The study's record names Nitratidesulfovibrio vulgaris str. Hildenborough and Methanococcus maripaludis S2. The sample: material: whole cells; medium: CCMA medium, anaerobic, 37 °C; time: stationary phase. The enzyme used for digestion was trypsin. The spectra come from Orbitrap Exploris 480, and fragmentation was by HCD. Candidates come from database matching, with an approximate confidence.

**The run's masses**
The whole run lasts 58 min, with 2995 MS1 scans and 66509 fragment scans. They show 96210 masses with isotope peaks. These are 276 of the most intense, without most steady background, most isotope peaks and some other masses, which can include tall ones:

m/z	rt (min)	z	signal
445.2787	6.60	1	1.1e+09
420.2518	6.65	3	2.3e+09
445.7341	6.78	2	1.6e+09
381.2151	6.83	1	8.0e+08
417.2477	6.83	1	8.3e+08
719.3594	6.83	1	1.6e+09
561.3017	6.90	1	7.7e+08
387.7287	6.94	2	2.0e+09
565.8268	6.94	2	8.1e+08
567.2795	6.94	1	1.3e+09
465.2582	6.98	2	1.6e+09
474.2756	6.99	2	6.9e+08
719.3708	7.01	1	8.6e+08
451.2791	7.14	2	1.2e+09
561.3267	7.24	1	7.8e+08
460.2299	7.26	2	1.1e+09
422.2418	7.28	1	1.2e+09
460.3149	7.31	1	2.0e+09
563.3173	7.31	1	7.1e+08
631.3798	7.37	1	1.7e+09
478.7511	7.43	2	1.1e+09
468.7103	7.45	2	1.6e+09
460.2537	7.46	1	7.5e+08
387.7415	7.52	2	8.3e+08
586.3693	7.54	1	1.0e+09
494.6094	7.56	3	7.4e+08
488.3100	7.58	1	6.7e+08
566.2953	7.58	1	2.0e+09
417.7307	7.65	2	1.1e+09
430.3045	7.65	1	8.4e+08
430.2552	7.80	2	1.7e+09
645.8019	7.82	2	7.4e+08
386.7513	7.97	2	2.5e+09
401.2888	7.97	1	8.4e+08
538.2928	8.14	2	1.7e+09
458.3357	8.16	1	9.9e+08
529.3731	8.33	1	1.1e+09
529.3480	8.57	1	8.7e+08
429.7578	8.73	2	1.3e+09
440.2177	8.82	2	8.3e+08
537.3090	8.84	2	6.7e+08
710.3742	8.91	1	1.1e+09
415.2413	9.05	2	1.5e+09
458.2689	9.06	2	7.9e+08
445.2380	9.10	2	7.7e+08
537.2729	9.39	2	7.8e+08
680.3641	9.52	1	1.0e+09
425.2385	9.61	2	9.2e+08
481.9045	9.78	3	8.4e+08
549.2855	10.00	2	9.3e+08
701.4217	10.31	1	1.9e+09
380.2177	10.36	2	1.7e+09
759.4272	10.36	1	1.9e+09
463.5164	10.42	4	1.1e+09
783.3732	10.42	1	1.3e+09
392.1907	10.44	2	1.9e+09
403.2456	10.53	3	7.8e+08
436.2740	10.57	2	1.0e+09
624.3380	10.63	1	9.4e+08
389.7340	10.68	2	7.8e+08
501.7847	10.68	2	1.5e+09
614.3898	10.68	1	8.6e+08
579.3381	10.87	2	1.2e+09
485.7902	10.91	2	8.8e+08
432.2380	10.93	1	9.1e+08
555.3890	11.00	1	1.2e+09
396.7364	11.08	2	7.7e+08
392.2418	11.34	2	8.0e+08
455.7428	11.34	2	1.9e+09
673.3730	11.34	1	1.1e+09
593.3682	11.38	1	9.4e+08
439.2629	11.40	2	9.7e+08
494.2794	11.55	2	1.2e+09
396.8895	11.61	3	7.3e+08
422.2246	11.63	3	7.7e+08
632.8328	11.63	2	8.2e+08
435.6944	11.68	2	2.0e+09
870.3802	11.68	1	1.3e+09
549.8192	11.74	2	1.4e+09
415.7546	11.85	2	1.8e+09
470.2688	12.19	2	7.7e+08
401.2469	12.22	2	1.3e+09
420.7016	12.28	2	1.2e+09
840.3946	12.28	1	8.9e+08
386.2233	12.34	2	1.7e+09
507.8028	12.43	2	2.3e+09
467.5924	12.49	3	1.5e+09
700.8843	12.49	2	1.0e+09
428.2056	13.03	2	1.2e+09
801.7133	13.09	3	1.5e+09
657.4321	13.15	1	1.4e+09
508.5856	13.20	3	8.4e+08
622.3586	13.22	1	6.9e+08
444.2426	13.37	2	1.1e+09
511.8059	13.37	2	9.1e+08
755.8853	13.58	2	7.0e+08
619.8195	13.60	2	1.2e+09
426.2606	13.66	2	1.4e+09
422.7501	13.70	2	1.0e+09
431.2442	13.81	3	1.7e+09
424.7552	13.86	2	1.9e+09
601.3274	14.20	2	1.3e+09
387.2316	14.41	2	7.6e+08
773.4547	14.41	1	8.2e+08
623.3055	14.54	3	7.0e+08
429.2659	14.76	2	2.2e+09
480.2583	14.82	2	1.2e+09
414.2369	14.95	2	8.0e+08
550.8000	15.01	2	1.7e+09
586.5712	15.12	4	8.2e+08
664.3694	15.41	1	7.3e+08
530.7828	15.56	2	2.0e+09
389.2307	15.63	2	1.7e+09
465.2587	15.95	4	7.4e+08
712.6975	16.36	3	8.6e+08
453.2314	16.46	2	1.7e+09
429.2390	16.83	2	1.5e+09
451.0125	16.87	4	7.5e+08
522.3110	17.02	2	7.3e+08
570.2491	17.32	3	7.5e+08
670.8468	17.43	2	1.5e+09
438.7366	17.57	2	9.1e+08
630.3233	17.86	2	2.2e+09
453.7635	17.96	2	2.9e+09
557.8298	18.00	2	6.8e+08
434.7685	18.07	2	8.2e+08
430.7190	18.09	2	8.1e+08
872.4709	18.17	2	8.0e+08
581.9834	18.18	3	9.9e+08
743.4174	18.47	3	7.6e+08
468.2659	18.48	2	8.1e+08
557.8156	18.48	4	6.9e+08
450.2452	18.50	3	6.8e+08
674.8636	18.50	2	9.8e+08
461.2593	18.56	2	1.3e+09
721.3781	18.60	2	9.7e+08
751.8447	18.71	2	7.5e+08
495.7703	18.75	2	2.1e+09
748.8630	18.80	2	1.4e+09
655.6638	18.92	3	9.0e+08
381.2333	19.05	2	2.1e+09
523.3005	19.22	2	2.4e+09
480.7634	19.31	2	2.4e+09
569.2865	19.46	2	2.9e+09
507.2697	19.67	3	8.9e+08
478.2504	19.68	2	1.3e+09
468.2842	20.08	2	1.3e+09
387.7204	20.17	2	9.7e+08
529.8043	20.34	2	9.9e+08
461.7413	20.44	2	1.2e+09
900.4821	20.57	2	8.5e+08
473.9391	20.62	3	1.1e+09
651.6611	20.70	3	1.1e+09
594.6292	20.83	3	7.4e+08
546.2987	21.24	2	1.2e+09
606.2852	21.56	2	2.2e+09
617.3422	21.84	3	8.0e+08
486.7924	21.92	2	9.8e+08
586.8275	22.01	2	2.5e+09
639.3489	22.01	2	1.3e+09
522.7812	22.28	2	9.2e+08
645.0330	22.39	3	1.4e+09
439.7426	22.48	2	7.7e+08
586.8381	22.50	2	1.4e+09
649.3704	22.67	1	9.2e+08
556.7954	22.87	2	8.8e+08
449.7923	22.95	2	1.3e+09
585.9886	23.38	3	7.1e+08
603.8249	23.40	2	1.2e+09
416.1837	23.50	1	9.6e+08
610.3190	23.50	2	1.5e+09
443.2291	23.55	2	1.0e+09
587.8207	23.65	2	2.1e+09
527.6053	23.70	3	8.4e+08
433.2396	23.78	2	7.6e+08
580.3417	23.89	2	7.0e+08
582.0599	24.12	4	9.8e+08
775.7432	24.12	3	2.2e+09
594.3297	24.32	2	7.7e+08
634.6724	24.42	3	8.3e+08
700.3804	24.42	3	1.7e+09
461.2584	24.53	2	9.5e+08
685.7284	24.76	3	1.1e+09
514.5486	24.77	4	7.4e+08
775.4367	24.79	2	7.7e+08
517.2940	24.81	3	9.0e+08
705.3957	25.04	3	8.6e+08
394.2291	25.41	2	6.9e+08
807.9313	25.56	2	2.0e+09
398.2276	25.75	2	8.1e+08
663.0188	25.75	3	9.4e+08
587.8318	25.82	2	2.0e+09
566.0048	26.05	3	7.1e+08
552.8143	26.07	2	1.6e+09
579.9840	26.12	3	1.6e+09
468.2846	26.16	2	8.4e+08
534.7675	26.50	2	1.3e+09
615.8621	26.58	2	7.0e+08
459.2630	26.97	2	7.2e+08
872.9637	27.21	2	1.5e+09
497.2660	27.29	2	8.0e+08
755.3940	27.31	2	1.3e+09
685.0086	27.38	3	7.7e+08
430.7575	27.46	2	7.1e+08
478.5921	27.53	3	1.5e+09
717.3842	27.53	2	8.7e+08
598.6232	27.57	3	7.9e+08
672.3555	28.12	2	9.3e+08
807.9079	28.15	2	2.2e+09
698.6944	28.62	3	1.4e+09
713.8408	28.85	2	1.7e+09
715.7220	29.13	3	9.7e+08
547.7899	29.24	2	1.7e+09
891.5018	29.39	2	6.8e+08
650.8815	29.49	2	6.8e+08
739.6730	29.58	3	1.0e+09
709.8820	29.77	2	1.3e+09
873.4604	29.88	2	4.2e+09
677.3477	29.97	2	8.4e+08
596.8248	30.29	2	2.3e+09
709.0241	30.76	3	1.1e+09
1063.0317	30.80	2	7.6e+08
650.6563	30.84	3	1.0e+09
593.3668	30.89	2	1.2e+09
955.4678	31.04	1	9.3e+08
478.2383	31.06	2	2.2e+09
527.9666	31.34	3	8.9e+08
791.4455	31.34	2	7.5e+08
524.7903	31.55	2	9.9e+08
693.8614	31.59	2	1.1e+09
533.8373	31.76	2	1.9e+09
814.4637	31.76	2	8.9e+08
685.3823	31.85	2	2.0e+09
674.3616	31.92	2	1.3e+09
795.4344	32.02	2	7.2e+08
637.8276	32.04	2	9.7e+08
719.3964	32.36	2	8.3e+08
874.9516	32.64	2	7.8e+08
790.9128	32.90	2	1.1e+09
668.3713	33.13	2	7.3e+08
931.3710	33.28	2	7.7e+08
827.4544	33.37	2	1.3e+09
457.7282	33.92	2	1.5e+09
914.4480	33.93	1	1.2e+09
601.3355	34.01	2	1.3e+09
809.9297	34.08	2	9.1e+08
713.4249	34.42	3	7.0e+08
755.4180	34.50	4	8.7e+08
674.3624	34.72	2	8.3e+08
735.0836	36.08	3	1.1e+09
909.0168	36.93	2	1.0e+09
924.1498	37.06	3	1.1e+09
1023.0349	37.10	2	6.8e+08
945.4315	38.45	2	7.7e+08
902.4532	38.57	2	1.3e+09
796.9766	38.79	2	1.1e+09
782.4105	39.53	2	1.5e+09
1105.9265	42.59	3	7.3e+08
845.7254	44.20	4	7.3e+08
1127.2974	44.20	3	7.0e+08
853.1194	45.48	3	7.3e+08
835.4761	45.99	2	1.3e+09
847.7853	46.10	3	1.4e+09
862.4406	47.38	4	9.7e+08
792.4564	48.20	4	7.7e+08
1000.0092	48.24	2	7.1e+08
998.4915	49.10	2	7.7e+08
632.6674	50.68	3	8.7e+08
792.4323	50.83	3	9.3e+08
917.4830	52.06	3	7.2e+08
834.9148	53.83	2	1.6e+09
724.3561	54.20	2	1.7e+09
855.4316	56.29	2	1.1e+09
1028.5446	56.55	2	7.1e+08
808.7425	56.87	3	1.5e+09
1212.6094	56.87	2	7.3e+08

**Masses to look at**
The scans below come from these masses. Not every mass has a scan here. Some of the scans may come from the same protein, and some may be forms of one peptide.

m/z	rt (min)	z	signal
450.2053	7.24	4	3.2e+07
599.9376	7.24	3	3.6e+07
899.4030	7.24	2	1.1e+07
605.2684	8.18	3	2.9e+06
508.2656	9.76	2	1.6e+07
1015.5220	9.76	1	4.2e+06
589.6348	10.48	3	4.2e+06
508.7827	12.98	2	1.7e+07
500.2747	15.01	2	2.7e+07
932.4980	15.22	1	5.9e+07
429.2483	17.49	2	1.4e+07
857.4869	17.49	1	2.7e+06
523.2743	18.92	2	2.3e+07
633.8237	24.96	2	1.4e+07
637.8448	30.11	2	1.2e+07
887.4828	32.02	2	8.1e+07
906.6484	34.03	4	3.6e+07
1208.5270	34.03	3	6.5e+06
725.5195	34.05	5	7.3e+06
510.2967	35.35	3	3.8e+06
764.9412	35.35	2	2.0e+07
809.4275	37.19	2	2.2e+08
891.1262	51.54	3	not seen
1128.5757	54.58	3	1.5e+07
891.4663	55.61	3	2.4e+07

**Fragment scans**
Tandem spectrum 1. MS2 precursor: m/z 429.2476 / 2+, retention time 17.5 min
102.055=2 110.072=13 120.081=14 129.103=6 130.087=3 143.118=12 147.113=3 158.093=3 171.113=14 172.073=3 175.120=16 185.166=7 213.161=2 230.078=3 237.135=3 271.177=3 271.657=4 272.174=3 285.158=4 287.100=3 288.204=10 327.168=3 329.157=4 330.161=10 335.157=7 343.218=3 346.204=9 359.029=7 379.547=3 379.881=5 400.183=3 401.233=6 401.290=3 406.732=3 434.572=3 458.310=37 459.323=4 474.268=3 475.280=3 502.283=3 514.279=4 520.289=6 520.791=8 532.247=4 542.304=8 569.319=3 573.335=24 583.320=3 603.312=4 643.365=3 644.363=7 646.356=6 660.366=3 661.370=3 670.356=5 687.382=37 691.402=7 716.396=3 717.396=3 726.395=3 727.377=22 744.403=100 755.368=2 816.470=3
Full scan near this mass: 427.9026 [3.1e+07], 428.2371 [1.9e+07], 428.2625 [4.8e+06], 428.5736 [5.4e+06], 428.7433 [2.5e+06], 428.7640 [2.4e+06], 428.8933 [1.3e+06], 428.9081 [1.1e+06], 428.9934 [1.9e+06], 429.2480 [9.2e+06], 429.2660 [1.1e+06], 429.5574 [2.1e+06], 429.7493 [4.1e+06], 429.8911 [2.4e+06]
Annotation: y7 744.403, y4 458.310, y6 687.382, y5 573.335, y7-NH3 727.377, y1 175.120, b2 171.113, a2 143.118, y2 288.204, y6-NH3 670.356, b3 285.158, b4 400.183, y3 401.290, y7-H2O 726.395, y1-NH3 158.093, internal ND 230.078, internal GND 287.100, y2-NH3 271.177, internal GN 172.073
What it could be: {"LGNDGILR": 0.99}
Source protein: Uncharacterized protein (DVU_0262, Q72FF2, Nitratidesulfovibrio vulgaris)

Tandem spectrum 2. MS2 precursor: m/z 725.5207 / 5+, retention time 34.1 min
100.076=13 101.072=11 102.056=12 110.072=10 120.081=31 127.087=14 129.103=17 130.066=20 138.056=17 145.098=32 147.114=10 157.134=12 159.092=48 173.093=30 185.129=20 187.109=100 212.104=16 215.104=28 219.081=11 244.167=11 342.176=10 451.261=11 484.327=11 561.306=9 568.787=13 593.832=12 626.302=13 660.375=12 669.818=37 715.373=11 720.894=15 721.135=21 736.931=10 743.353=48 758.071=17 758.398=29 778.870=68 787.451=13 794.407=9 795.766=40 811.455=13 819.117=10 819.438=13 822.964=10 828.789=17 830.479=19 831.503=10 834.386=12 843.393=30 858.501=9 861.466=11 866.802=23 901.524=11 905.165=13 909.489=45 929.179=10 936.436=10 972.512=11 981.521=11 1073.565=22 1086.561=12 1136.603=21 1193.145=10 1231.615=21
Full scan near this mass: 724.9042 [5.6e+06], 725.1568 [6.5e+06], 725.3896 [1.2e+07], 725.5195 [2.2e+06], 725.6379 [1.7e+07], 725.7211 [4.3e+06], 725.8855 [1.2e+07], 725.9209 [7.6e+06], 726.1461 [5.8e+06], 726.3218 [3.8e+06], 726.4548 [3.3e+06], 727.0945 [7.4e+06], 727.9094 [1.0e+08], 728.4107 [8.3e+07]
Annotation: a2 187.109, y14++ 778.870, Imm-W 159.092, y13++ 743.353, y12++ 669.818, Imm-F 120.081, y15++ 843.393, b2 215.104, y1-H2O 129.103, y11++ 626.302, y10++ 568.787, y15-H2O++ 834.386, Imm-E 102.056, Imm-Q 101.072, y16++ 936.436, y1 147.114, Imm-H 110.072
What it could be: {"DVDGSNFDENKWNSGSWEAFSDGMHSIAQQHK": 0.90}
Source protein: Porin (DVU_0273, Q72FE1, Nitratidesulfovibrio vulgaris)
Apparently also in the isolation window: ATGANVITNIKDLSAQDLGDAGLVEERK (4+), giving b2 173.093, y4 561.306, y5 660.375, y7 830.479, y10 1073.565

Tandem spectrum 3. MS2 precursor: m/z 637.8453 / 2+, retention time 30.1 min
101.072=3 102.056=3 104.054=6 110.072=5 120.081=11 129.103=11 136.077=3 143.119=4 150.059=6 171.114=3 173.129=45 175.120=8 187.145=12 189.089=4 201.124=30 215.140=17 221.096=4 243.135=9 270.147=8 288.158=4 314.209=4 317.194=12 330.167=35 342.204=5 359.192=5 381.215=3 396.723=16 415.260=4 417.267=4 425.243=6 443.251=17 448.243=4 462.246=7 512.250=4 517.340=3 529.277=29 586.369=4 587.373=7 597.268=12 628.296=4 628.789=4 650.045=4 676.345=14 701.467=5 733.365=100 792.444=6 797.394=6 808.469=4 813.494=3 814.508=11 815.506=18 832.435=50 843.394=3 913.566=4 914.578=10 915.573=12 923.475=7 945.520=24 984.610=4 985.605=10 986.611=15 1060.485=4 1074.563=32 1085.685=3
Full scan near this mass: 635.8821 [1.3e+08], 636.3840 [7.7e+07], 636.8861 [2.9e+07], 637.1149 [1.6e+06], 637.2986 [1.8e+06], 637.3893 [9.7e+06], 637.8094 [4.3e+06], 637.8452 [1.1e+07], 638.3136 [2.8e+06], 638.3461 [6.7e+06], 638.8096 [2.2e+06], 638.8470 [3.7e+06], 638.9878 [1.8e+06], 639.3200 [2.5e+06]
Annotation: y7 733.365, y8 832.435, a2 173.129, b3 330.167, y10 1074.563, b2 201.124, y5 529.277, y9 945.520, internal EL-CO 215.140, b4 443.251, y6 676.345, y3 317.194, Imm-F 120.081, internal EL 243.135, y1 175.120, b4-H2O 425.243, internal VEL 342.204, a4 415.260, y5-NH3 512.250, Imm-E 102.056
What it could be: {"TVELVGFPDAAR": 0.99}
Source protein: Uncharacterized protein (DVU_0262, Q72FF2, Nitratidesulfovibrio vulgaris)

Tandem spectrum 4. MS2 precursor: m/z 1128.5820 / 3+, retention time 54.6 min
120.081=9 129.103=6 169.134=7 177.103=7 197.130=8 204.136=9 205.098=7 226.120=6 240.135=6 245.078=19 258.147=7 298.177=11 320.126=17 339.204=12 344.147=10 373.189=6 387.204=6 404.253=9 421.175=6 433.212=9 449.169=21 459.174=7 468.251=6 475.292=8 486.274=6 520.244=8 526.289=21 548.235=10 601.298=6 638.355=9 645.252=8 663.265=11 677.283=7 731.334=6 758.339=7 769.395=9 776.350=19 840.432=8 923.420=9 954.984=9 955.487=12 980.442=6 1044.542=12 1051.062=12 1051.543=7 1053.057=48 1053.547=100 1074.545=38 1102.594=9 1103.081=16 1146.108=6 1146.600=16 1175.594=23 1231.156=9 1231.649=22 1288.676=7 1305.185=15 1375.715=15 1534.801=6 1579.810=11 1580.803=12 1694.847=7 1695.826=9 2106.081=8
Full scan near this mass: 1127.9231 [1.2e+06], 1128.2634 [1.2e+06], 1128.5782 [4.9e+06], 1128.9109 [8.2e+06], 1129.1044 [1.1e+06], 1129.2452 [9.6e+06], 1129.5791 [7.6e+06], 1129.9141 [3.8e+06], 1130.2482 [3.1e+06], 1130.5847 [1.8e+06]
Annotation: y20++ 1053.057, y10 1074.545, y11 1175.594, y24++ 13C 1231.649, internal PVTLD 526.289, b4 449.169, b7 776.350, internal DE 245.078, b3 320.126, y22++ 13C 1146.600, y13 1375.715, y18++ 13C 955.487, y20-NH3++ 1044.542, y15 13C 1580.803, internal PVT 298.177, b6 663.265, y15 1579.810, b5 548.235, internal DEV 344.147, Imm-F 120.081, y6 638.355, y4 404.253, internal DLFG 433.212, b8 923.420, y24++ 1231.156, y7 769.395, y2 204.136, y18++ 954.984, y5 475.292, b6-H2O 645.252, a5 520.244, internal VP 197.130, y8 840.432, internal GLS 258.147, y16 1694.847, b7-H2O 758.339, b2 205.098, internal DEVD 459.174, a2 177.103, internal VP-CO 169.134, y12 1288.676, b9 980.442, y22++ 1146.108, internal GLS-H2O 240.135, a4 421.175, y1-H2O 129.103
What it could be: {"GFDEVDLFGLSVPVTLDGFSITPHAMYASIGK": 0.90}
Source protein: Porin (DVU_0273, Q72FE1, Nitratidesulfovibrio vulgaris)

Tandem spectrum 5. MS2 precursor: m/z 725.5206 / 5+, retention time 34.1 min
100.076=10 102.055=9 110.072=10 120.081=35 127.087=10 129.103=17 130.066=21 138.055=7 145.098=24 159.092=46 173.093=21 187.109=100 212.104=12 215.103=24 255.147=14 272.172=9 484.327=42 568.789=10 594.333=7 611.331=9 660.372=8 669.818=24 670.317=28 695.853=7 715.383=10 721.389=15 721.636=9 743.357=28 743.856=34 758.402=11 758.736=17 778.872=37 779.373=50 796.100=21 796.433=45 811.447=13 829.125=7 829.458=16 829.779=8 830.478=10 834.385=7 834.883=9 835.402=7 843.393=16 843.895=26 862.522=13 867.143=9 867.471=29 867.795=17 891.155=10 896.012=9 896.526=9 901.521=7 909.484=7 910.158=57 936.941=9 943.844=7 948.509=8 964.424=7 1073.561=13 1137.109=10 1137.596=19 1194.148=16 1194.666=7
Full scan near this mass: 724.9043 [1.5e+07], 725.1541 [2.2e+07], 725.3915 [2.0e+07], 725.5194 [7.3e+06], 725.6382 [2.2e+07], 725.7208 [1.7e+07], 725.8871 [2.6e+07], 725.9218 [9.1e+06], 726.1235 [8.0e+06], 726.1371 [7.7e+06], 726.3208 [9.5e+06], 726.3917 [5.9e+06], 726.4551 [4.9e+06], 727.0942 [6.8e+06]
Same precursor as scan 2 and at about the same time. The peaks in common include scan 2's b2, y10++, y12++, y13++, y14++ and y15++.
Annotation: a2 187.109, y14++ 13C 779.373, Imm-W 159.092, y14++ 778.872, Imm-F 120.081, y13++ 13C 743.856, y13++ 743.357, y12++ 13C 670.317, y15++ 13C 843.895, y12++ 669.818, b2 215.103, y1-H2O 129.103, y15++ 843.393, y7 811.447, Imm-H 110.072, y10++ 568.789, Imm-E 102.055, y15-NH3++ 834.883, y5 611.331, y8 948.509, y15-H2O++ 834.385
What it could be: {"DVDGSNFDENKWNSGSWEAFSDGMHSIAQQHK": 0.90}
Source protein: Porin (DVU_0273, Q72FE1, Nitratidesulfovibrio vulgaris)
Apparently also in the isolation window: ATGANVITNIKDLSAQDLGDAGLVEERK (4+), giving b2 173.093, y5 660.372, y7 830.478, y8 901.521, y10 1073.561

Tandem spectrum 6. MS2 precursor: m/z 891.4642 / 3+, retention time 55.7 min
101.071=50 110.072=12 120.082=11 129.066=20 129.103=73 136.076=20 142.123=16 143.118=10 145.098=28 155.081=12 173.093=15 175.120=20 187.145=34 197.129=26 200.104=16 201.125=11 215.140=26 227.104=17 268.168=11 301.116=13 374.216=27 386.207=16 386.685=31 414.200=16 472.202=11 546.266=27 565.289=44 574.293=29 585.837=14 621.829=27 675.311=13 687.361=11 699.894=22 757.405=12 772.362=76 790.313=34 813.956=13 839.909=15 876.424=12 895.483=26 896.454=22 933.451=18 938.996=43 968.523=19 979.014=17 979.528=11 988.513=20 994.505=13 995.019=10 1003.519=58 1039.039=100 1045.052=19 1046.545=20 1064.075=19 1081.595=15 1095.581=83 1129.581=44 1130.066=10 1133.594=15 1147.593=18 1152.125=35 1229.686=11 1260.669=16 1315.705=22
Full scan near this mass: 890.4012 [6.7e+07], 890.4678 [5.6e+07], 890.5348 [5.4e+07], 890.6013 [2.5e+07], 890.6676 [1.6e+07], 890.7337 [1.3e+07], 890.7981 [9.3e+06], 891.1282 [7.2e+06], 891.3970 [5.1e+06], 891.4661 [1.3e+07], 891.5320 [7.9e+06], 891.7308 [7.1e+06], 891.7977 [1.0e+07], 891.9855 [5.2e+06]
Annotation: Imm-Q 101.071, y11 1315.705, y1 175.120, y8 968.523, a5 386.207, b5 414.200, y9 1081.595, b4 301.116, Imm-H 110.072, Imm-F 120.082, y21++ 1130.066
What it could be: {"N(deam)GAGLM(ox)GVGVQAGDISFIEDLTHVVR": 0.55}
Source protein: a variant or close relative of Porin (DVU_0273, Q72FE1, Nitratidesulfovibrio vulgaris), if the peptide is right

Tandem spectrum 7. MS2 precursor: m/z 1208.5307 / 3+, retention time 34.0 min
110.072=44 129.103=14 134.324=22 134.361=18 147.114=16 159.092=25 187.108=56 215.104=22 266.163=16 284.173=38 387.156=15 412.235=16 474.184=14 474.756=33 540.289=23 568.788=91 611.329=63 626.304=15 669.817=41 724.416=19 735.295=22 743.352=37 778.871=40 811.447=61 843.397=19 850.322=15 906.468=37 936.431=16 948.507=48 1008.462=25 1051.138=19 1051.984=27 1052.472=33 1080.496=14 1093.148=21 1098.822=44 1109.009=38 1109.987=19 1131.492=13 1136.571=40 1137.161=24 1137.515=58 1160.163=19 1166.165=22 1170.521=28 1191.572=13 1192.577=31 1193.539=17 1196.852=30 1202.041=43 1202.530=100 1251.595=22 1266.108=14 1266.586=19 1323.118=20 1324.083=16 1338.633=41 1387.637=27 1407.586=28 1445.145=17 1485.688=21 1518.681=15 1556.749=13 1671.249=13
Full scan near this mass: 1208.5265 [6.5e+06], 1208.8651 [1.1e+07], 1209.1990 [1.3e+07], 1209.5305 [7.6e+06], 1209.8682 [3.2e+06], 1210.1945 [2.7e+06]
The same neutral mass as scan 2, in a different charge state and at about the same time. Recurring here: that scan's y1, y10++, y11++, y12++, y13++, y14++, y15++ and y16++.
Annotation: precursor-H2O+++ 1202.530, y10++ 568.788, y5 611.329, y7 811.447, a2 187.108, y8 948.507, Imm-H 110.072, y29+++ 1098.822, y21++ 1202.041, y12++ 669.817, y12 1338.633, y10 1136.571, y14++ 778.871, y2 284.173, y20++ 1109.009, y13++ 743.352, y8++ 474.756, b12 1407.586, y19++ 1051.984, y24++ 1387.637, Imm-W 159.092, y18++ 1008.462, y30+++ 1137.161, y4 540.289, b7 735.295, y11 1251.595, b2 215.104, y13 1485.688, y23++ 1323.118, y15++ 843.397, y6 724.416, y25++ 1445.145, y21-NH3++ 1193.539, y16++ 936.431, y3 412.235, y2-H2O 266.163, y1 147.114, b8 850.322, b4 387.156, y11++ 626.304, y26++ 1518.681, b5 474.184, y1-H2O 129.103, y14 1556.749
What it could be: {"DVDGSNFDENKWNSGSWEAFSDGMHSIAQQHK": 0.99}
Source protein: Porin (DVU_0273, Q72FE1, Nitratidesulfovibrio vulgaris)

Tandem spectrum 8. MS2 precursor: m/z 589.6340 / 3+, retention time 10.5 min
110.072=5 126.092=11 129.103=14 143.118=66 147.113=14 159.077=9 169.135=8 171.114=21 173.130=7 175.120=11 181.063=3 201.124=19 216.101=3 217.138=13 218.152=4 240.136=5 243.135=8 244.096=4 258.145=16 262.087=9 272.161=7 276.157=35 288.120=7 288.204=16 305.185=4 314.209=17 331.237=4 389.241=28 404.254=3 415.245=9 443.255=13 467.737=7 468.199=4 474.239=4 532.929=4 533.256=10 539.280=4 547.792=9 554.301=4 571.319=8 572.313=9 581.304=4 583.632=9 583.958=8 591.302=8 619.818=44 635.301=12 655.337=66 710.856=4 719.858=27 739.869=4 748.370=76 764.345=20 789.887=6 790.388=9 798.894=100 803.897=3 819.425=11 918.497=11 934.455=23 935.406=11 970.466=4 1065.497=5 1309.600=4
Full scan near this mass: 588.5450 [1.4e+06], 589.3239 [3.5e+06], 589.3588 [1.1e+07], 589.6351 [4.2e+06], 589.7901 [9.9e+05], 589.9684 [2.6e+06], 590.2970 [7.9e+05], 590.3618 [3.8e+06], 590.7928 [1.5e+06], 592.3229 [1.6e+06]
Annotation: y15++ 798.894, y14++ 748.370, a2 143.118, y12++ 655.337, y11++ 619.818, y13++ 719.858, b2 171.114, y2 288.204, y1 175.120, internal TG 159.077, y9++ 547.792, precursor-H2O+++ 583.632, y15-NH3++ 790.388, y10++ 591.302, internal EI 243.135, precursor-NH3+++ 583.958, internal TGE 288.120, b3 272.161, y15-H2O++ 789.887, Imm-H 110.072, y15+++ 532.929, y13-H2O++ 710.856, y9-NH3++ 539.280, internal AGS 216.101
What it could be: {"GITGEAGSPARSEHEIR": 0.99}
Source protein: Uncharacterized protein (DVU_0262, Q72FF2, Nitratidesulfovibrio vulgaris)

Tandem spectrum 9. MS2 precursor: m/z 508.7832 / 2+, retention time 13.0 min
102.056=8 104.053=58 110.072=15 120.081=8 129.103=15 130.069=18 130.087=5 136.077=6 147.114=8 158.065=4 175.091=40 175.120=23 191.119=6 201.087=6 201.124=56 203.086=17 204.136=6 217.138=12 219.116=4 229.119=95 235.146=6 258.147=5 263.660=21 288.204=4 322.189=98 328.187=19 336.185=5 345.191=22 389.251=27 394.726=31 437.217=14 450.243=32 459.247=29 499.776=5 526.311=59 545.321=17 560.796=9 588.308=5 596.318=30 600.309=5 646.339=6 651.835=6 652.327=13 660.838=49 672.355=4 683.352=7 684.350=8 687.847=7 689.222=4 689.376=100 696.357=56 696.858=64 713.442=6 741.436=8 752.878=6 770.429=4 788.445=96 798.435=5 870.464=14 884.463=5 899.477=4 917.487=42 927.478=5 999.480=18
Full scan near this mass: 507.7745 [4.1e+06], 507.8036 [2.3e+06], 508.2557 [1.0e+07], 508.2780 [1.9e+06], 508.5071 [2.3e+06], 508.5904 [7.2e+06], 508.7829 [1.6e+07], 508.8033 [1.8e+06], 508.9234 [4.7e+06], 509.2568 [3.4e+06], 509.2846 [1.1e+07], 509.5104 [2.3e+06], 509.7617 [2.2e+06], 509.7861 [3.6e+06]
Annotation: y5 689.376, y6 788.445, b2 229.119, y4 526.311, a2 201.124, y7 917.487, y7-H2O++ 450.243, y6++ 394.726, y7++ 459.247, y3 389.251, y1 175.120, y5++ 345.191, y4++ 263.660, b3 328.187, Imm-H 110.072, Imm-E 102.056, Imm-Y 136.077, y5-H2O++ 336.185, precursor-H2O++ 499.776, y2 288.204, y5-NH3 672.355, y7-H2O 899.477, y6-H2O 770.429
What it could be: {"VEVYHTLR": 0.99}
Source protein: Uncharacterized protein (DVU_0262, Q72FF2, Nitratidesulfovibrio vulgaris)

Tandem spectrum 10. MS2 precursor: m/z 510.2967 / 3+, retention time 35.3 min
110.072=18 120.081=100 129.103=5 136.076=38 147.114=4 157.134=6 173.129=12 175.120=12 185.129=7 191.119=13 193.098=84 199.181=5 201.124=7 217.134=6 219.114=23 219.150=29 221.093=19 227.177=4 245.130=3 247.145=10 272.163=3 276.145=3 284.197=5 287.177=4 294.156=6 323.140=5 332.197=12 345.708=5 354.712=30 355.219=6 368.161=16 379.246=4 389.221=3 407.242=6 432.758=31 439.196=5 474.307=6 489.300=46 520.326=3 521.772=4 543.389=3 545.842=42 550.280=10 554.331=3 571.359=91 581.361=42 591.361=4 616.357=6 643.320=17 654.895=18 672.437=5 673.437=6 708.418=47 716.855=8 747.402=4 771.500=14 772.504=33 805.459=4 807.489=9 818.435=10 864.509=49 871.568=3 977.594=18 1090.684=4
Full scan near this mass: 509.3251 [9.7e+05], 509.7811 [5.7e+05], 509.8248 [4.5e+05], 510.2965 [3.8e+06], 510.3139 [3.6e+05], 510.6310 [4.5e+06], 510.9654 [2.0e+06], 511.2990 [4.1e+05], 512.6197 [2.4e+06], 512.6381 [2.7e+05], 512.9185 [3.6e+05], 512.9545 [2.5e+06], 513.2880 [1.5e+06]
Annotation: Imm-F 120.081, y5 571.359, a2 193.098, y8 864.509, y6 708.418, y9++ 489.300, y10++ 545.842, y11++ 581.361, Imm-Y 136.076, y8++ 432.758, y6++ 354.712, internal FA 219.114, b2 221.093, Imm-H 110.072, y12++ 654.895, y9 977.594, b3 368.161, internal FA-CO 191.119, internal FAL 332.197, y1 175.120, internal SL-CO 173.129, y7 807.489, internal AL 185.129, internal SL 201.124, y4 474.307, internal AL-CO 157.134, internal GVH 294.156, internal LGVH 407.242, internal LLG 284.197, y6-H2O++ 345.708, internal LL-CO 199.181, b4 439.196, y10 1090.684, internal LL 227.177, y5-NH3 554.331
What it could be: {"GYFALLGVHPSLVR": 0.99}
Source protein: Uncharacterized protein (DVU_0262, Q72FF2, Nitratidesulfovibrio vulgaris)

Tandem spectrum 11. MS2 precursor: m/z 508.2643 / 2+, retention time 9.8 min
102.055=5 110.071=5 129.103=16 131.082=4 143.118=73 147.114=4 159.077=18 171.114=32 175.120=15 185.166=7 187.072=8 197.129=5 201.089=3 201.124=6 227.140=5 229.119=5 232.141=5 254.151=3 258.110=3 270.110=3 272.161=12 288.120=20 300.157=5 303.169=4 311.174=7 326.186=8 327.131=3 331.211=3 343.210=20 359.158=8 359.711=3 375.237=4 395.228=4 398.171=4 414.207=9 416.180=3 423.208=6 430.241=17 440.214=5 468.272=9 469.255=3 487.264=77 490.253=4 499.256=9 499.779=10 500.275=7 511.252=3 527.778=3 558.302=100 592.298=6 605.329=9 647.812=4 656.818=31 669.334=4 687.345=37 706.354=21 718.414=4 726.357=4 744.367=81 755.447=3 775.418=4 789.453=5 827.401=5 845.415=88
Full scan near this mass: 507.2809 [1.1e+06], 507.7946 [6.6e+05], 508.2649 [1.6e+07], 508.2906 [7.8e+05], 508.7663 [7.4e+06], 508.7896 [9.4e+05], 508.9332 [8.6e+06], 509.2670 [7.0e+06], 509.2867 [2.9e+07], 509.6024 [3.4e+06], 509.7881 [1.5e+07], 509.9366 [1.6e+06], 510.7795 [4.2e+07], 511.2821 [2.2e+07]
Relative to scan 8, this peptide measures about 751.37 Da lighter. The peaks in common include that scan's b2, b3 and y1. Moved by the same mass, divided by the ion's charge: scan 8's y15++ to 423.208 (y9++ here).
Annotation: y6 558.302, y9 845.415, y8 744.367, y5 487.264, a2 143.118, y7 687.345, b2 171.114, y3 343.210, internal TGE 288.120, internal TG 159.077, y4 430.241, y1 175.120, b3 272.161, precursor-H2O++ 499.256, y9-H2O++ 414.207, internal GE 187.072, internal TGEA 359.158, y3-NH3 326.186, b4-H2O 311.174, y9++ 423.208, y9-H2O 827.401, b5-H2O 440.214, Imm-E 102.055, y8-H2O 726.357, internal TG-CO 131.082, y7-H2O 669.334, internal EA 201.089, internal TGE-H2O 270.110, y5-H2O 469.255, internal GEA 258.110, b6-H2O 511.252, b3-H2O 254.151
What it could be: {"GITGEAGSPAR": 0.99}
Source protein: Uncharacterized protein (DVU_0262, Q72FF2, Nitratidesulfovibrio vulgaris)

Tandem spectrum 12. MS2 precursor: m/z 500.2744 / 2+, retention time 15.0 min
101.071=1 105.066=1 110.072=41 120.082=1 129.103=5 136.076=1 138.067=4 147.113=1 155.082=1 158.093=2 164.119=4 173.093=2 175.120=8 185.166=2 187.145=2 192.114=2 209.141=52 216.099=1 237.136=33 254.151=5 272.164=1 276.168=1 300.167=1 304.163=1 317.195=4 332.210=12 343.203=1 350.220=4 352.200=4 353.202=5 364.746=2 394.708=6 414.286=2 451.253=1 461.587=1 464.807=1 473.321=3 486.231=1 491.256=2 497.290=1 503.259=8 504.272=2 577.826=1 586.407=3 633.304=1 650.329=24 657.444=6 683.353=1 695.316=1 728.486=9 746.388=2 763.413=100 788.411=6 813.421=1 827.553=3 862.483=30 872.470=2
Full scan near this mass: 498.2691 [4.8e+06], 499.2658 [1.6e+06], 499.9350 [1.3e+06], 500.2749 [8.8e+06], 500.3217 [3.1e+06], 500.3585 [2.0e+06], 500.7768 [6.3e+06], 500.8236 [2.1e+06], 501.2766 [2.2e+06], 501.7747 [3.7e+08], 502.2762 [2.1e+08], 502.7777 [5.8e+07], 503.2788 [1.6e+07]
Annotation: y7 763.413, a2 209.141, Imm-H 110.072, b2 237.136, y8 862.483, y6 650.329, b3-H2O 332.210, y1 175.120, y5 503.259, b3 350.220, y3 317.195, y7-NH3 746.388, y1-NH3 158.093, Imm-F 120.082, y5-NH3 486.231, y3-NH3 300.167, y6-NH3 633.304, b6 683.353, b4 497.290
What it could be: {"HVLFGEAAR": 0.99}
Source protein: Uncharacterized protein (DVU_0262, Q72FF2, Nitratidesulfovibrio vulgaris)
Apparently also in the isolation window: ATVAALGLRK (2+), giving y1 147.113, b2 173.093, y4 473.321, y5 586.407, y6 657.444, y7 728.486, y8 827.553

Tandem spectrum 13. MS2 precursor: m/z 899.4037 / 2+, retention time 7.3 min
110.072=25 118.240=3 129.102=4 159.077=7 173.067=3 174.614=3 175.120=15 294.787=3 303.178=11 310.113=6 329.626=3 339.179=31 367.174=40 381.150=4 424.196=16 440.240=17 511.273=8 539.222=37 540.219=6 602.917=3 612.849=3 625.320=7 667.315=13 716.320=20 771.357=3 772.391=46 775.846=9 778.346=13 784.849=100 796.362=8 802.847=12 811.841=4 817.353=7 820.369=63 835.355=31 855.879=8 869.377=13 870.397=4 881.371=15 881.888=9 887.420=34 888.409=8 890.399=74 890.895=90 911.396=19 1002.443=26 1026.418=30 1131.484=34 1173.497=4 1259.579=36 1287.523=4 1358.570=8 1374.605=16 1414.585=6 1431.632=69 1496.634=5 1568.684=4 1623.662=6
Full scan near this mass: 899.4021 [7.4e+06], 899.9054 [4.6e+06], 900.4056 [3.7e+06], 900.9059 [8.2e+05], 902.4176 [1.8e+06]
Annotation: y13++ 784.849, precursor-NH3++ 890.895, precursor-H2O++ 890.399, y12 1431.632, y14++ 820.369, y6 772.391, b4 367.174, b6 539.222, y10 1259.579, y7 887.420, y9 1131.484, a4 339.179, b10 1026.418, y8 1002.443, Imm-H 110.072, y12++ 716.320, b9 911.396, y3 440.240, y11 1374.605, b5 424.196, y1 175.120, b7 667.315, b8-H2O 778.346, y2 303.178, y13-H2O++ 775.846, b13 1358.570, y15++ 855.879, y4 511.273, b8 796.362, y5 625.320, b2 159.077, internal HGD 310.113, b15 1623.662, y12-NH3 1414.585, y13 1568.684, b12 1287.523, b11 1173.497, y7-NH3 870.397
What it could be: {"SAAHGDKEDDFNAHQR": 0.99}
Source protein: Porin (DVU_0273, Q72FE1, Nitratidesulfovibrio vulgaris)

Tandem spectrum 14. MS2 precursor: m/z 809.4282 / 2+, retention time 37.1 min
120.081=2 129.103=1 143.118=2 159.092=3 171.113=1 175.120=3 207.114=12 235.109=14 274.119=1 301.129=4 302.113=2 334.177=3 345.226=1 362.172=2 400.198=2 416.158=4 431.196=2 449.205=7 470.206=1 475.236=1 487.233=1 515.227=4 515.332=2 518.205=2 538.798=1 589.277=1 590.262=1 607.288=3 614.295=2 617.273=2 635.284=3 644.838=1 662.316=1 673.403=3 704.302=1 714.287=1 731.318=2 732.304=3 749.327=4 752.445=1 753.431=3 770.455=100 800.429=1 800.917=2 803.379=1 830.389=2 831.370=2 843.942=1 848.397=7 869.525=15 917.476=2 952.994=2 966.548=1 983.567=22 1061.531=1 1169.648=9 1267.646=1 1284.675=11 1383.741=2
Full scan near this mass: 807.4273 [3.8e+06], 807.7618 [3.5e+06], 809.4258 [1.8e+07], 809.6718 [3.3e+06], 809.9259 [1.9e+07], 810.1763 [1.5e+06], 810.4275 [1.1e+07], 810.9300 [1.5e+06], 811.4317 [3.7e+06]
Annotation: y8 770.455, y10 983.567, y9 869.525, b2 235.109, a2 207.114, y12 1284.675, y11 1169.648, b4 449.205, b7 848.397, internal VDWN 515.227, internal DWN 416.158, b6 749.327, internal WN 301.129, Imm-W 159.092, y1 175.120, b5 635.284, y7 673.403, b6-NH3 732.304, a5 607.288, b3 334.177, y8-NH3 753.431, internal DW 302.113, b6-H2O 731.318, b7-NH3 831.370, y5 515.332, precursor-NH3++ 800.917, b5-H2O 617.273, Imm-F 120.081, internal GL-CO 143.118, y13 1383.741, internal WNV 400.198, b7-H2O 830.389, b4-H2O 431.196, internal FVD 362.172, y10-NH3 966.548, y3 345.226, internal DW-CO 274.119, internal GL 171.113, y8-H2O 752.445, y12-NH3 1267.646
What it could be: {"SFVDWNVPGTGLAVR": 0.99}
Source protein: Porin (DVU_0273, Q72FE1, Nitratidesulfovibrio vulgaris)

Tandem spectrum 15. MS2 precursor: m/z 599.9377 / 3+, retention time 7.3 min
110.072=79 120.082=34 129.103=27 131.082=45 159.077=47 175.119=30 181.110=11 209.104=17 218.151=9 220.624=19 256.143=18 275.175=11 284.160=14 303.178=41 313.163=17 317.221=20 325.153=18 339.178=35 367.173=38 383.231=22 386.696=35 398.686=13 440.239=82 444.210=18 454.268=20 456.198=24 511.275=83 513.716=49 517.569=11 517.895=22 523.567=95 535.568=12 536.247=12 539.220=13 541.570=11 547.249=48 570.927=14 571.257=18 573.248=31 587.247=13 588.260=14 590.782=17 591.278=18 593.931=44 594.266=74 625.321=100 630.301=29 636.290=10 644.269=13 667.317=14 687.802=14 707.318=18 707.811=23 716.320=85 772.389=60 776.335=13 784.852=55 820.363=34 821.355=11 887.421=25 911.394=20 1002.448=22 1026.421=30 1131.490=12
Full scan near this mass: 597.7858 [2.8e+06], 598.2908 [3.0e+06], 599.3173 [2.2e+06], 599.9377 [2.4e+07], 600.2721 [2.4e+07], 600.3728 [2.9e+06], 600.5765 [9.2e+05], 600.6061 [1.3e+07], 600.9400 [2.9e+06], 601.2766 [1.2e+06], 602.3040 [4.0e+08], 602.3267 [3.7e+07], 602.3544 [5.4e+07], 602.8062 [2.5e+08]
Same neutral mass as scan 13, in a different charge state and at about the same time. The peaks in common include scan 13's y5, y6, y7, y8, y9, y12++, y13++ and y14++.
Annotation: y5 625.321, y13+++ 523.567, y12++ 716.320, y4 511.275, y3 440.239, Imm-H 110.072, precursor-NH3+++ 594.266, y6 772.389, y13++ 784.852, b10++ 513.716, y14+++ 547.249, b2 159.077, a2 131.082, precursor-H2O+++ 593.931, y2 303.178, b4 367.173, a4 339.178, y6++ 386.696, y14++ 820.363, Imm-F 120.082, b10 1026.421, y1 175.119, y10++ 630.301, y7 887.421, b9++ 456.198, y12-NH3++ 707.811, y8 1002.448, b9 911.394, y3++ 220.624, y4++ 256.143, y12-H2O++ 707.318, b7-H2O++ 325.153, y7++ 444.210, y15+++ 13C 571.257, y5++ 313.163, internal AH 209.104, y15+++ 570.927, b7 667.317, y11++ 687.802, y13-NH3++ 776.335, b8++ 398.686, b12++ 644.269, b6 539.220, b11++ 587.247, y9 1131.490, internal AH-CO 181.110
What it could be: {"SAAHGDKEDDFNAHQR": 0.99}
Source protein: Porin (DVU_0273, Q72FE1, Nitratidesulfovibrio vulgaris)

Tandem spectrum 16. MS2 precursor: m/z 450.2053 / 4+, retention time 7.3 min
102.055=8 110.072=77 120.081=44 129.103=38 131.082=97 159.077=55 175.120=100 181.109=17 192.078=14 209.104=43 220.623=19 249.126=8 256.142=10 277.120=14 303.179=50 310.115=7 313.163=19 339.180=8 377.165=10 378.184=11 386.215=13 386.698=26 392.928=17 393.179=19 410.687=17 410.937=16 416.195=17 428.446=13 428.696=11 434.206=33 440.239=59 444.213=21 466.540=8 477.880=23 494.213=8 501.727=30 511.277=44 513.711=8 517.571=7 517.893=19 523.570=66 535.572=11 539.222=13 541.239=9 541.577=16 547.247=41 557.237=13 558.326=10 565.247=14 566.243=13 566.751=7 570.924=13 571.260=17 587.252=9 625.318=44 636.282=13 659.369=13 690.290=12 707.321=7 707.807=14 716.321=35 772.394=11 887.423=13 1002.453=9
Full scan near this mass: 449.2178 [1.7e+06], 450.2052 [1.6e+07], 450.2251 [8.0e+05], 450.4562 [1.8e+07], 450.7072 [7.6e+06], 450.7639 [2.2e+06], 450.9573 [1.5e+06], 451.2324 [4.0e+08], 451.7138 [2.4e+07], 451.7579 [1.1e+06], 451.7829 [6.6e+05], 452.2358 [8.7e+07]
The same neutral mass as scan 13, at another charge and at about the same time. The peaks in common include that scan's y2, y3, y4, y5, y6, y7, y8 and y12++.
Annotation: y1 175.120, a2 131.082, Imm-H 110.072, y13+++ 523.570, y3 440.239, b2 159.077, y2 303.179, Imm-F 120.081, y4 511.277, y5 625.318, internal AH 209.104, y14+++ 547.247, y12++ 716.321, y8++ 501.727, y6++ 386.698, y12+++ 477.880, y7++ 444.213, y5++ 313.163, y3++ 220.623, y13++++ 13C 393.179, y14++++ 410.687, y13++++ 392.928, y15+++ 13C 571.260, internal AH-CO 181.109, y14++++ 13C 410.937, y12-NH3++ 707.807, y15++++ 428.446, y7 887.423, b6 539.222, y9-H2O++ 557.237, y15+++ 570.924, y9++ 566.243, y6 772.394, y15++++ 13C 428.696, y6-NH3++ 378.184, y4++ 256.142, y8 1002.453, b11++ 587.252, b10++ 513.711, Imm-E 102.055, y12-H2O++ 707.321, internal HGD 310.115
What it could be: {"SAAHGDKEDDFNAHQR": 0.99}
Source protein: Porin (DVU_0273, Q72FE1, Nitratidesulfovibrio vulgaris)

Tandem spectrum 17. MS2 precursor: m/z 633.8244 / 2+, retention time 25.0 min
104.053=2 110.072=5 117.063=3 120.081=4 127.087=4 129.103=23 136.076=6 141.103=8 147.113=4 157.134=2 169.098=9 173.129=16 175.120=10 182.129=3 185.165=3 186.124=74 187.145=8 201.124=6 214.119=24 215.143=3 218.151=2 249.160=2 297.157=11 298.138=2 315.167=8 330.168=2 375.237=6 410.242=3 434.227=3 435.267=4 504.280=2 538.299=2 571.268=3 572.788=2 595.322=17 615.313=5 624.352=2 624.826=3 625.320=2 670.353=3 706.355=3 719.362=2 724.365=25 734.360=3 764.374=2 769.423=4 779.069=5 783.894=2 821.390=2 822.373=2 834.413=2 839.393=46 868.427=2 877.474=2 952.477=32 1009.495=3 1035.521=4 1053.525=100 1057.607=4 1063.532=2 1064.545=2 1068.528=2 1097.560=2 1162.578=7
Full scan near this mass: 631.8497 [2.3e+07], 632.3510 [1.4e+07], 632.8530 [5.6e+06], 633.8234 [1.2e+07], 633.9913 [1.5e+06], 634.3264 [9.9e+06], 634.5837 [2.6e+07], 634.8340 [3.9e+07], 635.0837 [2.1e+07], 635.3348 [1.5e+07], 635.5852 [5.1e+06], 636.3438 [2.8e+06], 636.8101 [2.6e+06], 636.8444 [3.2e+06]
Annotation: y9 1053.525, a2 186.124, y7 839.393, y8 952.477, y6 724.365, b2 214.119, y5 595.322, b3-H2O 297.157, y1 175.120, b3 315.167, y3 375.237, Imm-Y 136.076, y9-H2O 1035.521, b4-H2O 410.242, y6-H2O 706.355, y4 538.299, internal TLD 330.168, y7-H2O 821.390, b3-NH3 298.138, y7-NH3 822.373
What it could be: {"NVTLDEGYSLR": 0.99}
Source protein: Uncharacterized protein (DVU_0262, Q72FF2, Nitratidesulfovibrio vulgaris)
Apparently also in the isolation window: SLSQMLRHDLEKNDVVVHTGEK (4+), giving y1 147.113, b2 201.124, y4 434.227, y6 670.353, y7 769.423, b9 1068.528, y10 1097.560

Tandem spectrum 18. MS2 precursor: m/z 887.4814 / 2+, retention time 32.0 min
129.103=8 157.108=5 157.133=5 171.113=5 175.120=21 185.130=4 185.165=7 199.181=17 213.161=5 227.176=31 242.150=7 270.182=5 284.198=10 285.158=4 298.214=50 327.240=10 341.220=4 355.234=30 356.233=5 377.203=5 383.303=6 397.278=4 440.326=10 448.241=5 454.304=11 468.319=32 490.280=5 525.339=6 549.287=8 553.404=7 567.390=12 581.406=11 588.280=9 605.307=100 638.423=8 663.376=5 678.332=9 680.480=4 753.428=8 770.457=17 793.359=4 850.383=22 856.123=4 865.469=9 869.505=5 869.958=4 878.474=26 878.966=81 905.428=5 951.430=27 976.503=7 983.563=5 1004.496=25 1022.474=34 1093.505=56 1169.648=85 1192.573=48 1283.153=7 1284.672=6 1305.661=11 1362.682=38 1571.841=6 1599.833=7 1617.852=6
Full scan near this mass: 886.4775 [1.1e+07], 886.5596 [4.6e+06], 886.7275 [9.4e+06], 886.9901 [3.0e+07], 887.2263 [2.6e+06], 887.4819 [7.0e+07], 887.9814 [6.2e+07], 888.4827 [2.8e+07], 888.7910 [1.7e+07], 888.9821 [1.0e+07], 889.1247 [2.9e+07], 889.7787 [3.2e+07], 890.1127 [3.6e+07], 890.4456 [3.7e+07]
Compared with scan 14, the neutral mass is about 156.11 Da heavier. Shared peaks include that scan's y1, y8, y10, y11 and y12. Moved by the same mass: scan 14's b3 to 490.280 (b4 here), b4 to 605.307 (b5 here), b6 to 905.428 (b7 here), b7 to 1004.496 (b8 here).
Annotation: b5 605.307, y11 1169.648, precursor-NH3++ 878.966, precursor-H2O++ 878.474, b8 1004.496, y1 175.120, y8 770.457, internal LAV 284.198, b5-NH3 588.280, y8-NH3 753.428, b15 1599.833, a8 976.503, internal GLA 242.150, y12 1284.672, y15 1617.852, a15 1571.841, y10 983.563, y1-H2O 157.108, b4 490.280, b7 905.428, internal GLAV 341.220
What it could be: {"RSFVDWNVPGTGLAVR": 0.90}
Source protein: Porin (DVU_0273, Q72FE1, Nitratidesulfovibrio vulgaris)
Apparently also in the isolation window: LIAIGIVAATGDETATEK (2+), giving b2 227.176, b3 298.214, y3 377.203, y4 448.241, b5 468.319, y5 549.287, b6 581.406, y6 678.332, y7 793.359, y8 850.383, y9 951.430, y10 1022.474, y11 1093.505, y12 1192.573, y13 1305.661, y14 1362.682

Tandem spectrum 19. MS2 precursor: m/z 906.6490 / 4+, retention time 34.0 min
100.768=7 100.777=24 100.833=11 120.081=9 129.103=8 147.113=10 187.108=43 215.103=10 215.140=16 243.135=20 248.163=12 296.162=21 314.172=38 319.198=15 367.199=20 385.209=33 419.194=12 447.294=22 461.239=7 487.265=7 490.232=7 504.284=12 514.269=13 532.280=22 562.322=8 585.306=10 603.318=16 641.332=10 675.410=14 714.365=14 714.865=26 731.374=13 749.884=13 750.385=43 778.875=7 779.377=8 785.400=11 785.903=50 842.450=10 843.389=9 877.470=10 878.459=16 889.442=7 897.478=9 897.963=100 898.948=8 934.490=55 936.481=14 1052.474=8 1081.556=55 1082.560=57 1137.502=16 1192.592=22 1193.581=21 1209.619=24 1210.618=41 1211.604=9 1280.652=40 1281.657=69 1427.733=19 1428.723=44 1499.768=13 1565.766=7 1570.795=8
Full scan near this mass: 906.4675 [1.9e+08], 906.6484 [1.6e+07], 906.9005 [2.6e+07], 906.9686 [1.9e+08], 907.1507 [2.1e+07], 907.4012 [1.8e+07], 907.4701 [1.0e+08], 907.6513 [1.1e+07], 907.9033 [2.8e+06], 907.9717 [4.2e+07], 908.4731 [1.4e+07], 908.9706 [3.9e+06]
The same neutral mass as scan 2, in a different charge state and at about the same time. Shared peaks include scan 2's b2, y1, y14++ and y15++.
Annotation: a2 187.108, y1 147.113, b2 215.103, y15++ 843.389, Imm-F 120.081, y14++ 13C 779.377, y1-H2O 129.103, y14++ 778.875
What it could be: {"DVDGSNFDENKWNSGSWEAFSDGMHSIAQQHK": 0.60}
Source protein: Porin (DVU_0273, Q72FE1, Nitratidesulfovibrio vulgaris), if the peptide is right
Apparently also in the isolation window: ELAAFAQFGSDLDKATK (2+), giving b2 243.135, y2 248.163, b3 314.172, y3 319.198, b4 385.209, y4 447.294, b5 532.280, y5 562.322, b6 603.318, b7 731.374, y9 934.490, y10 1081.556, y11 1209.619, y12 1280.652

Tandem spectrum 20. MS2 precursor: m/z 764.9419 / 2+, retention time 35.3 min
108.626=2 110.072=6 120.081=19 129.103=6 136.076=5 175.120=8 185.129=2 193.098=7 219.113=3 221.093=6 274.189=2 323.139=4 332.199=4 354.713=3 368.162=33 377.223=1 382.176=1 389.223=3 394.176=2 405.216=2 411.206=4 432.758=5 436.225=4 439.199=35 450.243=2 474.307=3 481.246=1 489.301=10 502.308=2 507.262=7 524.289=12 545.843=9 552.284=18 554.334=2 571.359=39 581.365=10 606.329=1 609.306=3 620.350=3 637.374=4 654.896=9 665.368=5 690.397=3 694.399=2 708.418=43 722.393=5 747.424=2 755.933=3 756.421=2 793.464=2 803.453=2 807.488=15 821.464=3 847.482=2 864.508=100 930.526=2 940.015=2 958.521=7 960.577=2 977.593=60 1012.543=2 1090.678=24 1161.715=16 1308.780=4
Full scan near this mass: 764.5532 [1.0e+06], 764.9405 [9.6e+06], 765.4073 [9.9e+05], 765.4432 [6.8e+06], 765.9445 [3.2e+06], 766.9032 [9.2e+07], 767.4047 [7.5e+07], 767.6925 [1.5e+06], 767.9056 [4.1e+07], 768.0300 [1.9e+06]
Same neutral mass as scan 10, at another charge and at about the same time. The peaks in common include that scan's y8, y8++, y9, y9++, y10, y10++, y11++ and y12++.
Annotation: y8 864.508, y9 977.593, y6 708.418, y5 571.359, b4 439.199, b3 368.162, y10 1090.678, Imm-F 120.081, b5 552.284, y11 1161.715, y7 807.488, a5 524.289, y9++ 489.301, y11++ 581.365, y12++ 654.896, y10++ 545.843, y1 175.120, b9 958.521, a2 193.098, b2 221.093, Imm-H 110.072, y8++ 432.758, b7 722.393, b6 665.368, Imm-Y 136.076, a4 411.206, a6 637.374, internal FAL 332.199, y12 1308.780, b8 821.464, internal FA 219.113, precursor-H2O++ 755.933, y4 474.307, y8-NH3 847.482, a7 694.399, a9 930.526, b8-H2O 803.453, precursor-NH3++ 756.421, a8 793.464, internal AL 185.129, y2 274.189, y5-NH3 554.334, internal YFA 382.176
What it could be: {"GYFALLGVHPSLVR": 0.99}
Source protein: Uncharacterized protein (DVU_0262, Q72FF2, Nitratidesulfovibrio vulgaris)

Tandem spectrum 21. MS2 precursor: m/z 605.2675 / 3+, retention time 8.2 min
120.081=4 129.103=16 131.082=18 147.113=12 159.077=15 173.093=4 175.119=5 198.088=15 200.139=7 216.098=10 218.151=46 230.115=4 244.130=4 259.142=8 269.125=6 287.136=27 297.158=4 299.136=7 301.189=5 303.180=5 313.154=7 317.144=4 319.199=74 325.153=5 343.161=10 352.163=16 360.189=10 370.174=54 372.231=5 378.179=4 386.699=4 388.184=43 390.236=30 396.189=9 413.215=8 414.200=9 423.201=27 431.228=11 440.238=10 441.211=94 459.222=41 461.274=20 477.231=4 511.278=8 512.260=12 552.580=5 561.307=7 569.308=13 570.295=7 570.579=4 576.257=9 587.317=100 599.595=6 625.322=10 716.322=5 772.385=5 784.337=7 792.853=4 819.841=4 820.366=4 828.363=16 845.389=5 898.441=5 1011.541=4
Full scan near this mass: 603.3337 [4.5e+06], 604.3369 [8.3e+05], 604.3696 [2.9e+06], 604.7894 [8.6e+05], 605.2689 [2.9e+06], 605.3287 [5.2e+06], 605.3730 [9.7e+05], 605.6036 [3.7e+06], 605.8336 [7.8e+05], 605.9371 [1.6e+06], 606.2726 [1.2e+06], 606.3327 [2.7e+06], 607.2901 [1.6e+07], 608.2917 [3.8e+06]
Annotation: a2 131.082, y14++ 828.363, b2 159.077, y5 625.322, y3 440.238, y15+++ 576.257, y4 511.278, y13-NH3++ 784.337, precursor-NH3+++ 599.595, y12++ 716.322, y2 303.180, y1 175.119, y6 772.385, y14+++ 552.580, Imm-F 120.081, y13++ 792.853, y6-NH3++ 378.179, y6++ 386.699, b3 230.115, y14-NH3++ 819.841
What it could be: {"SAAH(ox)GDKEDDFNAHQR": 0.40}
Source protein: Porin (DVU_0273, Q72FE1, Nitratidesulfovibrio vulgaris), if the peptide is right

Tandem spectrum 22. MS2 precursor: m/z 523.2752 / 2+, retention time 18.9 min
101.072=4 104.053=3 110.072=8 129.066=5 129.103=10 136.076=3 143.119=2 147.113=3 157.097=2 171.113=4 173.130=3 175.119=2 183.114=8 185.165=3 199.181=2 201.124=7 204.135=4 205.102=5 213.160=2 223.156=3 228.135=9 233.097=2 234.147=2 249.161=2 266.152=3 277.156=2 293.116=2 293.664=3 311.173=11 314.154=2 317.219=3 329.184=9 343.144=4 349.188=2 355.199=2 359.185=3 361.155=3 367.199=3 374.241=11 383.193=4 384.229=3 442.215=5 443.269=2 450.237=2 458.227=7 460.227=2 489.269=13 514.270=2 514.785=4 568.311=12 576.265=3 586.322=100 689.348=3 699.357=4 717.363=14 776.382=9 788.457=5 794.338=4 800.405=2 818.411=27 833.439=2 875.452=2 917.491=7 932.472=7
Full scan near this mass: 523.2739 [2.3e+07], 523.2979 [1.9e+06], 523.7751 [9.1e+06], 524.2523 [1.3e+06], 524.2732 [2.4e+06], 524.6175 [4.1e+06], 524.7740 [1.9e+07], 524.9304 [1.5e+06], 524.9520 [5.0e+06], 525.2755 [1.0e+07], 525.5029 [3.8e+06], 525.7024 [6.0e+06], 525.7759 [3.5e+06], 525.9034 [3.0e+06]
Annotation: nothing assigned
What it could be: unassigned

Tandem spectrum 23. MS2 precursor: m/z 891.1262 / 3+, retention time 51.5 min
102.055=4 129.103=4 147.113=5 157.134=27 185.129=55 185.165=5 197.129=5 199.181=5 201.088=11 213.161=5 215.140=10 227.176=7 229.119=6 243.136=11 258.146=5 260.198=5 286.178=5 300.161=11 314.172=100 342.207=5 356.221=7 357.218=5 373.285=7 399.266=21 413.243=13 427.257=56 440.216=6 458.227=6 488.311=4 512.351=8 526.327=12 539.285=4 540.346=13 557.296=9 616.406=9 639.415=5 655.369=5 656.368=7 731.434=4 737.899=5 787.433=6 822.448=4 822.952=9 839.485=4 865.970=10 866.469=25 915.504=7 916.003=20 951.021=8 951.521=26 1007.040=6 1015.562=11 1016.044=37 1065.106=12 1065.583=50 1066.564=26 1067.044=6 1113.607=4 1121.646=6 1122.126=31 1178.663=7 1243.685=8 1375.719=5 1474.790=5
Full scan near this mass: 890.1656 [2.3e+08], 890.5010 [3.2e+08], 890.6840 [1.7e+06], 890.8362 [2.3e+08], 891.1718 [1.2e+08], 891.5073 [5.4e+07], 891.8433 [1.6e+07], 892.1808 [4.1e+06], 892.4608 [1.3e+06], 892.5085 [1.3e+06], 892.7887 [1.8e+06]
Annotation: Imm-E 102.055, y7-NH3 822.448, y7 839.485
What it could be: {"NGAGLM(ox)GVGVQAGDISFIEDLTHVVR": 0.60}
Source protein: a variant or close relative of Porin (DVU_0273, Q72FE1, Nitratidesulfovibrio vulgaris), if the peptide is right
Apparently also in the isolation window: LAEIIVEAVSAVVDDEGKVDKDLIK (3+), giving y1 147.113, b2 185.129, y2 260.198, b3 314.172, b4 427.257, y4 488.311, y5 616.406, y6 731.434

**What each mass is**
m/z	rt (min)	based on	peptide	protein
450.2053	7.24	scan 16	SAAHGDKEDDFNAHQR	Porin (Q72FE1)
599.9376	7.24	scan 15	SAAHGDKEDDFNAHQR	Porin (Q72FE1)
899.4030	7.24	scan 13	SAAHGDKEDDFNAHQR	Porin (Q72FE1)
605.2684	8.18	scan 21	SAAH(ox)GDKEDDFNAHQR (only a guess)	Porin (Q72FE1), if the peptide is right
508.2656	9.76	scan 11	GITGEAGSPAR	Uncharacterized protein (Q72FF2)
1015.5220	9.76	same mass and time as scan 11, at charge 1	GITGEAGSPAR	Uncharacterized protein (Q72FF2)
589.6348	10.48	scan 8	GITGEAGSPARSEHEIR	Uncharacterized protein (Q72FF2)
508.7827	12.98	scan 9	VEVYHTLR	Uncharacterized protein (Q72FF2)
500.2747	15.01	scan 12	HVLFGEAAR	Uncharacterized protein (Q72FF2)
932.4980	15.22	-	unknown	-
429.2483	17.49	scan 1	LGNDGILR	Uncharacterized protein (Q72FF2)
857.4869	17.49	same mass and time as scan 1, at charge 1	LGNDGILR	Uncharacterized protein (Q72FF2)
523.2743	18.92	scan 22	unknown	-
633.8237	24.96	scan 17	NVTLDEGYSLR	Uncharacterized protein (Q72FF2)
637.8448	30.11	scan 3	TVELVGFPDAAR	Uncharacterized protein (Q72FF2)
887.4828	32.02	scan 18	RSFVDWNVPGTGLAVR	Porin (Q72FE1)
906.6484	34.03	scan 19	DVDGSNFDENKWNSGSWEAFSDGMHSIAQQHK (uncertain)	Porin (Q72FE1), if the peptide is right
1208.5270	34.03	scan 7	DVDGSNFDENKWNSGSWEAFSDGMHSIAQQHK	Porin (Q72FE1)
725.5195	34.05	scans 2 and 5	DVDGSNFDENKWNSGSWEAFSDGMHSIAQQHK	Porin (Q72FE1)
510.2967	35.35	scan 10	GYFALLGVHPSLVR	Uncharacterized protein (Q72FF2)
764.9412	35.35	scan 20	GYFALLGVHPSLVR	Uncharacterized protein (Q72FF2)
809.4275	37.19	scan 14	SFVDWNVPGTGLAVR	Porin (Q72FE1)
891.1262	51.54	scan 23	NGAGLM(ox)GVGVQAGDISFIEDLTHVVR (uncertain)	a variant or close relative of Porin (Q72FE1), if the peptide is right
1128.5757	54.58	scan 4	GFDEVDLFGLSVPVTLDGFSITPHAMYASIGK	Porin (Q72FE1)
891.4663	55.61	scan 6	N(deam)GAGLM(ox)GVGVQAGDISFIEDLTHVVR (uncertain)	a variant or close relative of Porin (Q72FE1), if the peptide is right

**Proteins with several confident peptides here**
- Scans 1, 3, 8, 9, 10, 11, 12, 17 and 20: 8 peptides of Uncharacterized protein (DVU_0262, Q72FF2, Nitratidesulfovibrio vulgaris). These scans cover residues 6-13, 30-54, 87-123 and 142-150 of its 184 residues.
- Scans 2, 4, 5, 7, 13, 14, 15, 16 and 18: 5 peptides of Porin (DVU_0273, Q72FE1, Nitratidesulfovibrio vulgaris). These scans cover residues 78-93, 137-152 and 212-275 of its 505 residues. Scans 6, 19, 21 and 23 may belong here too.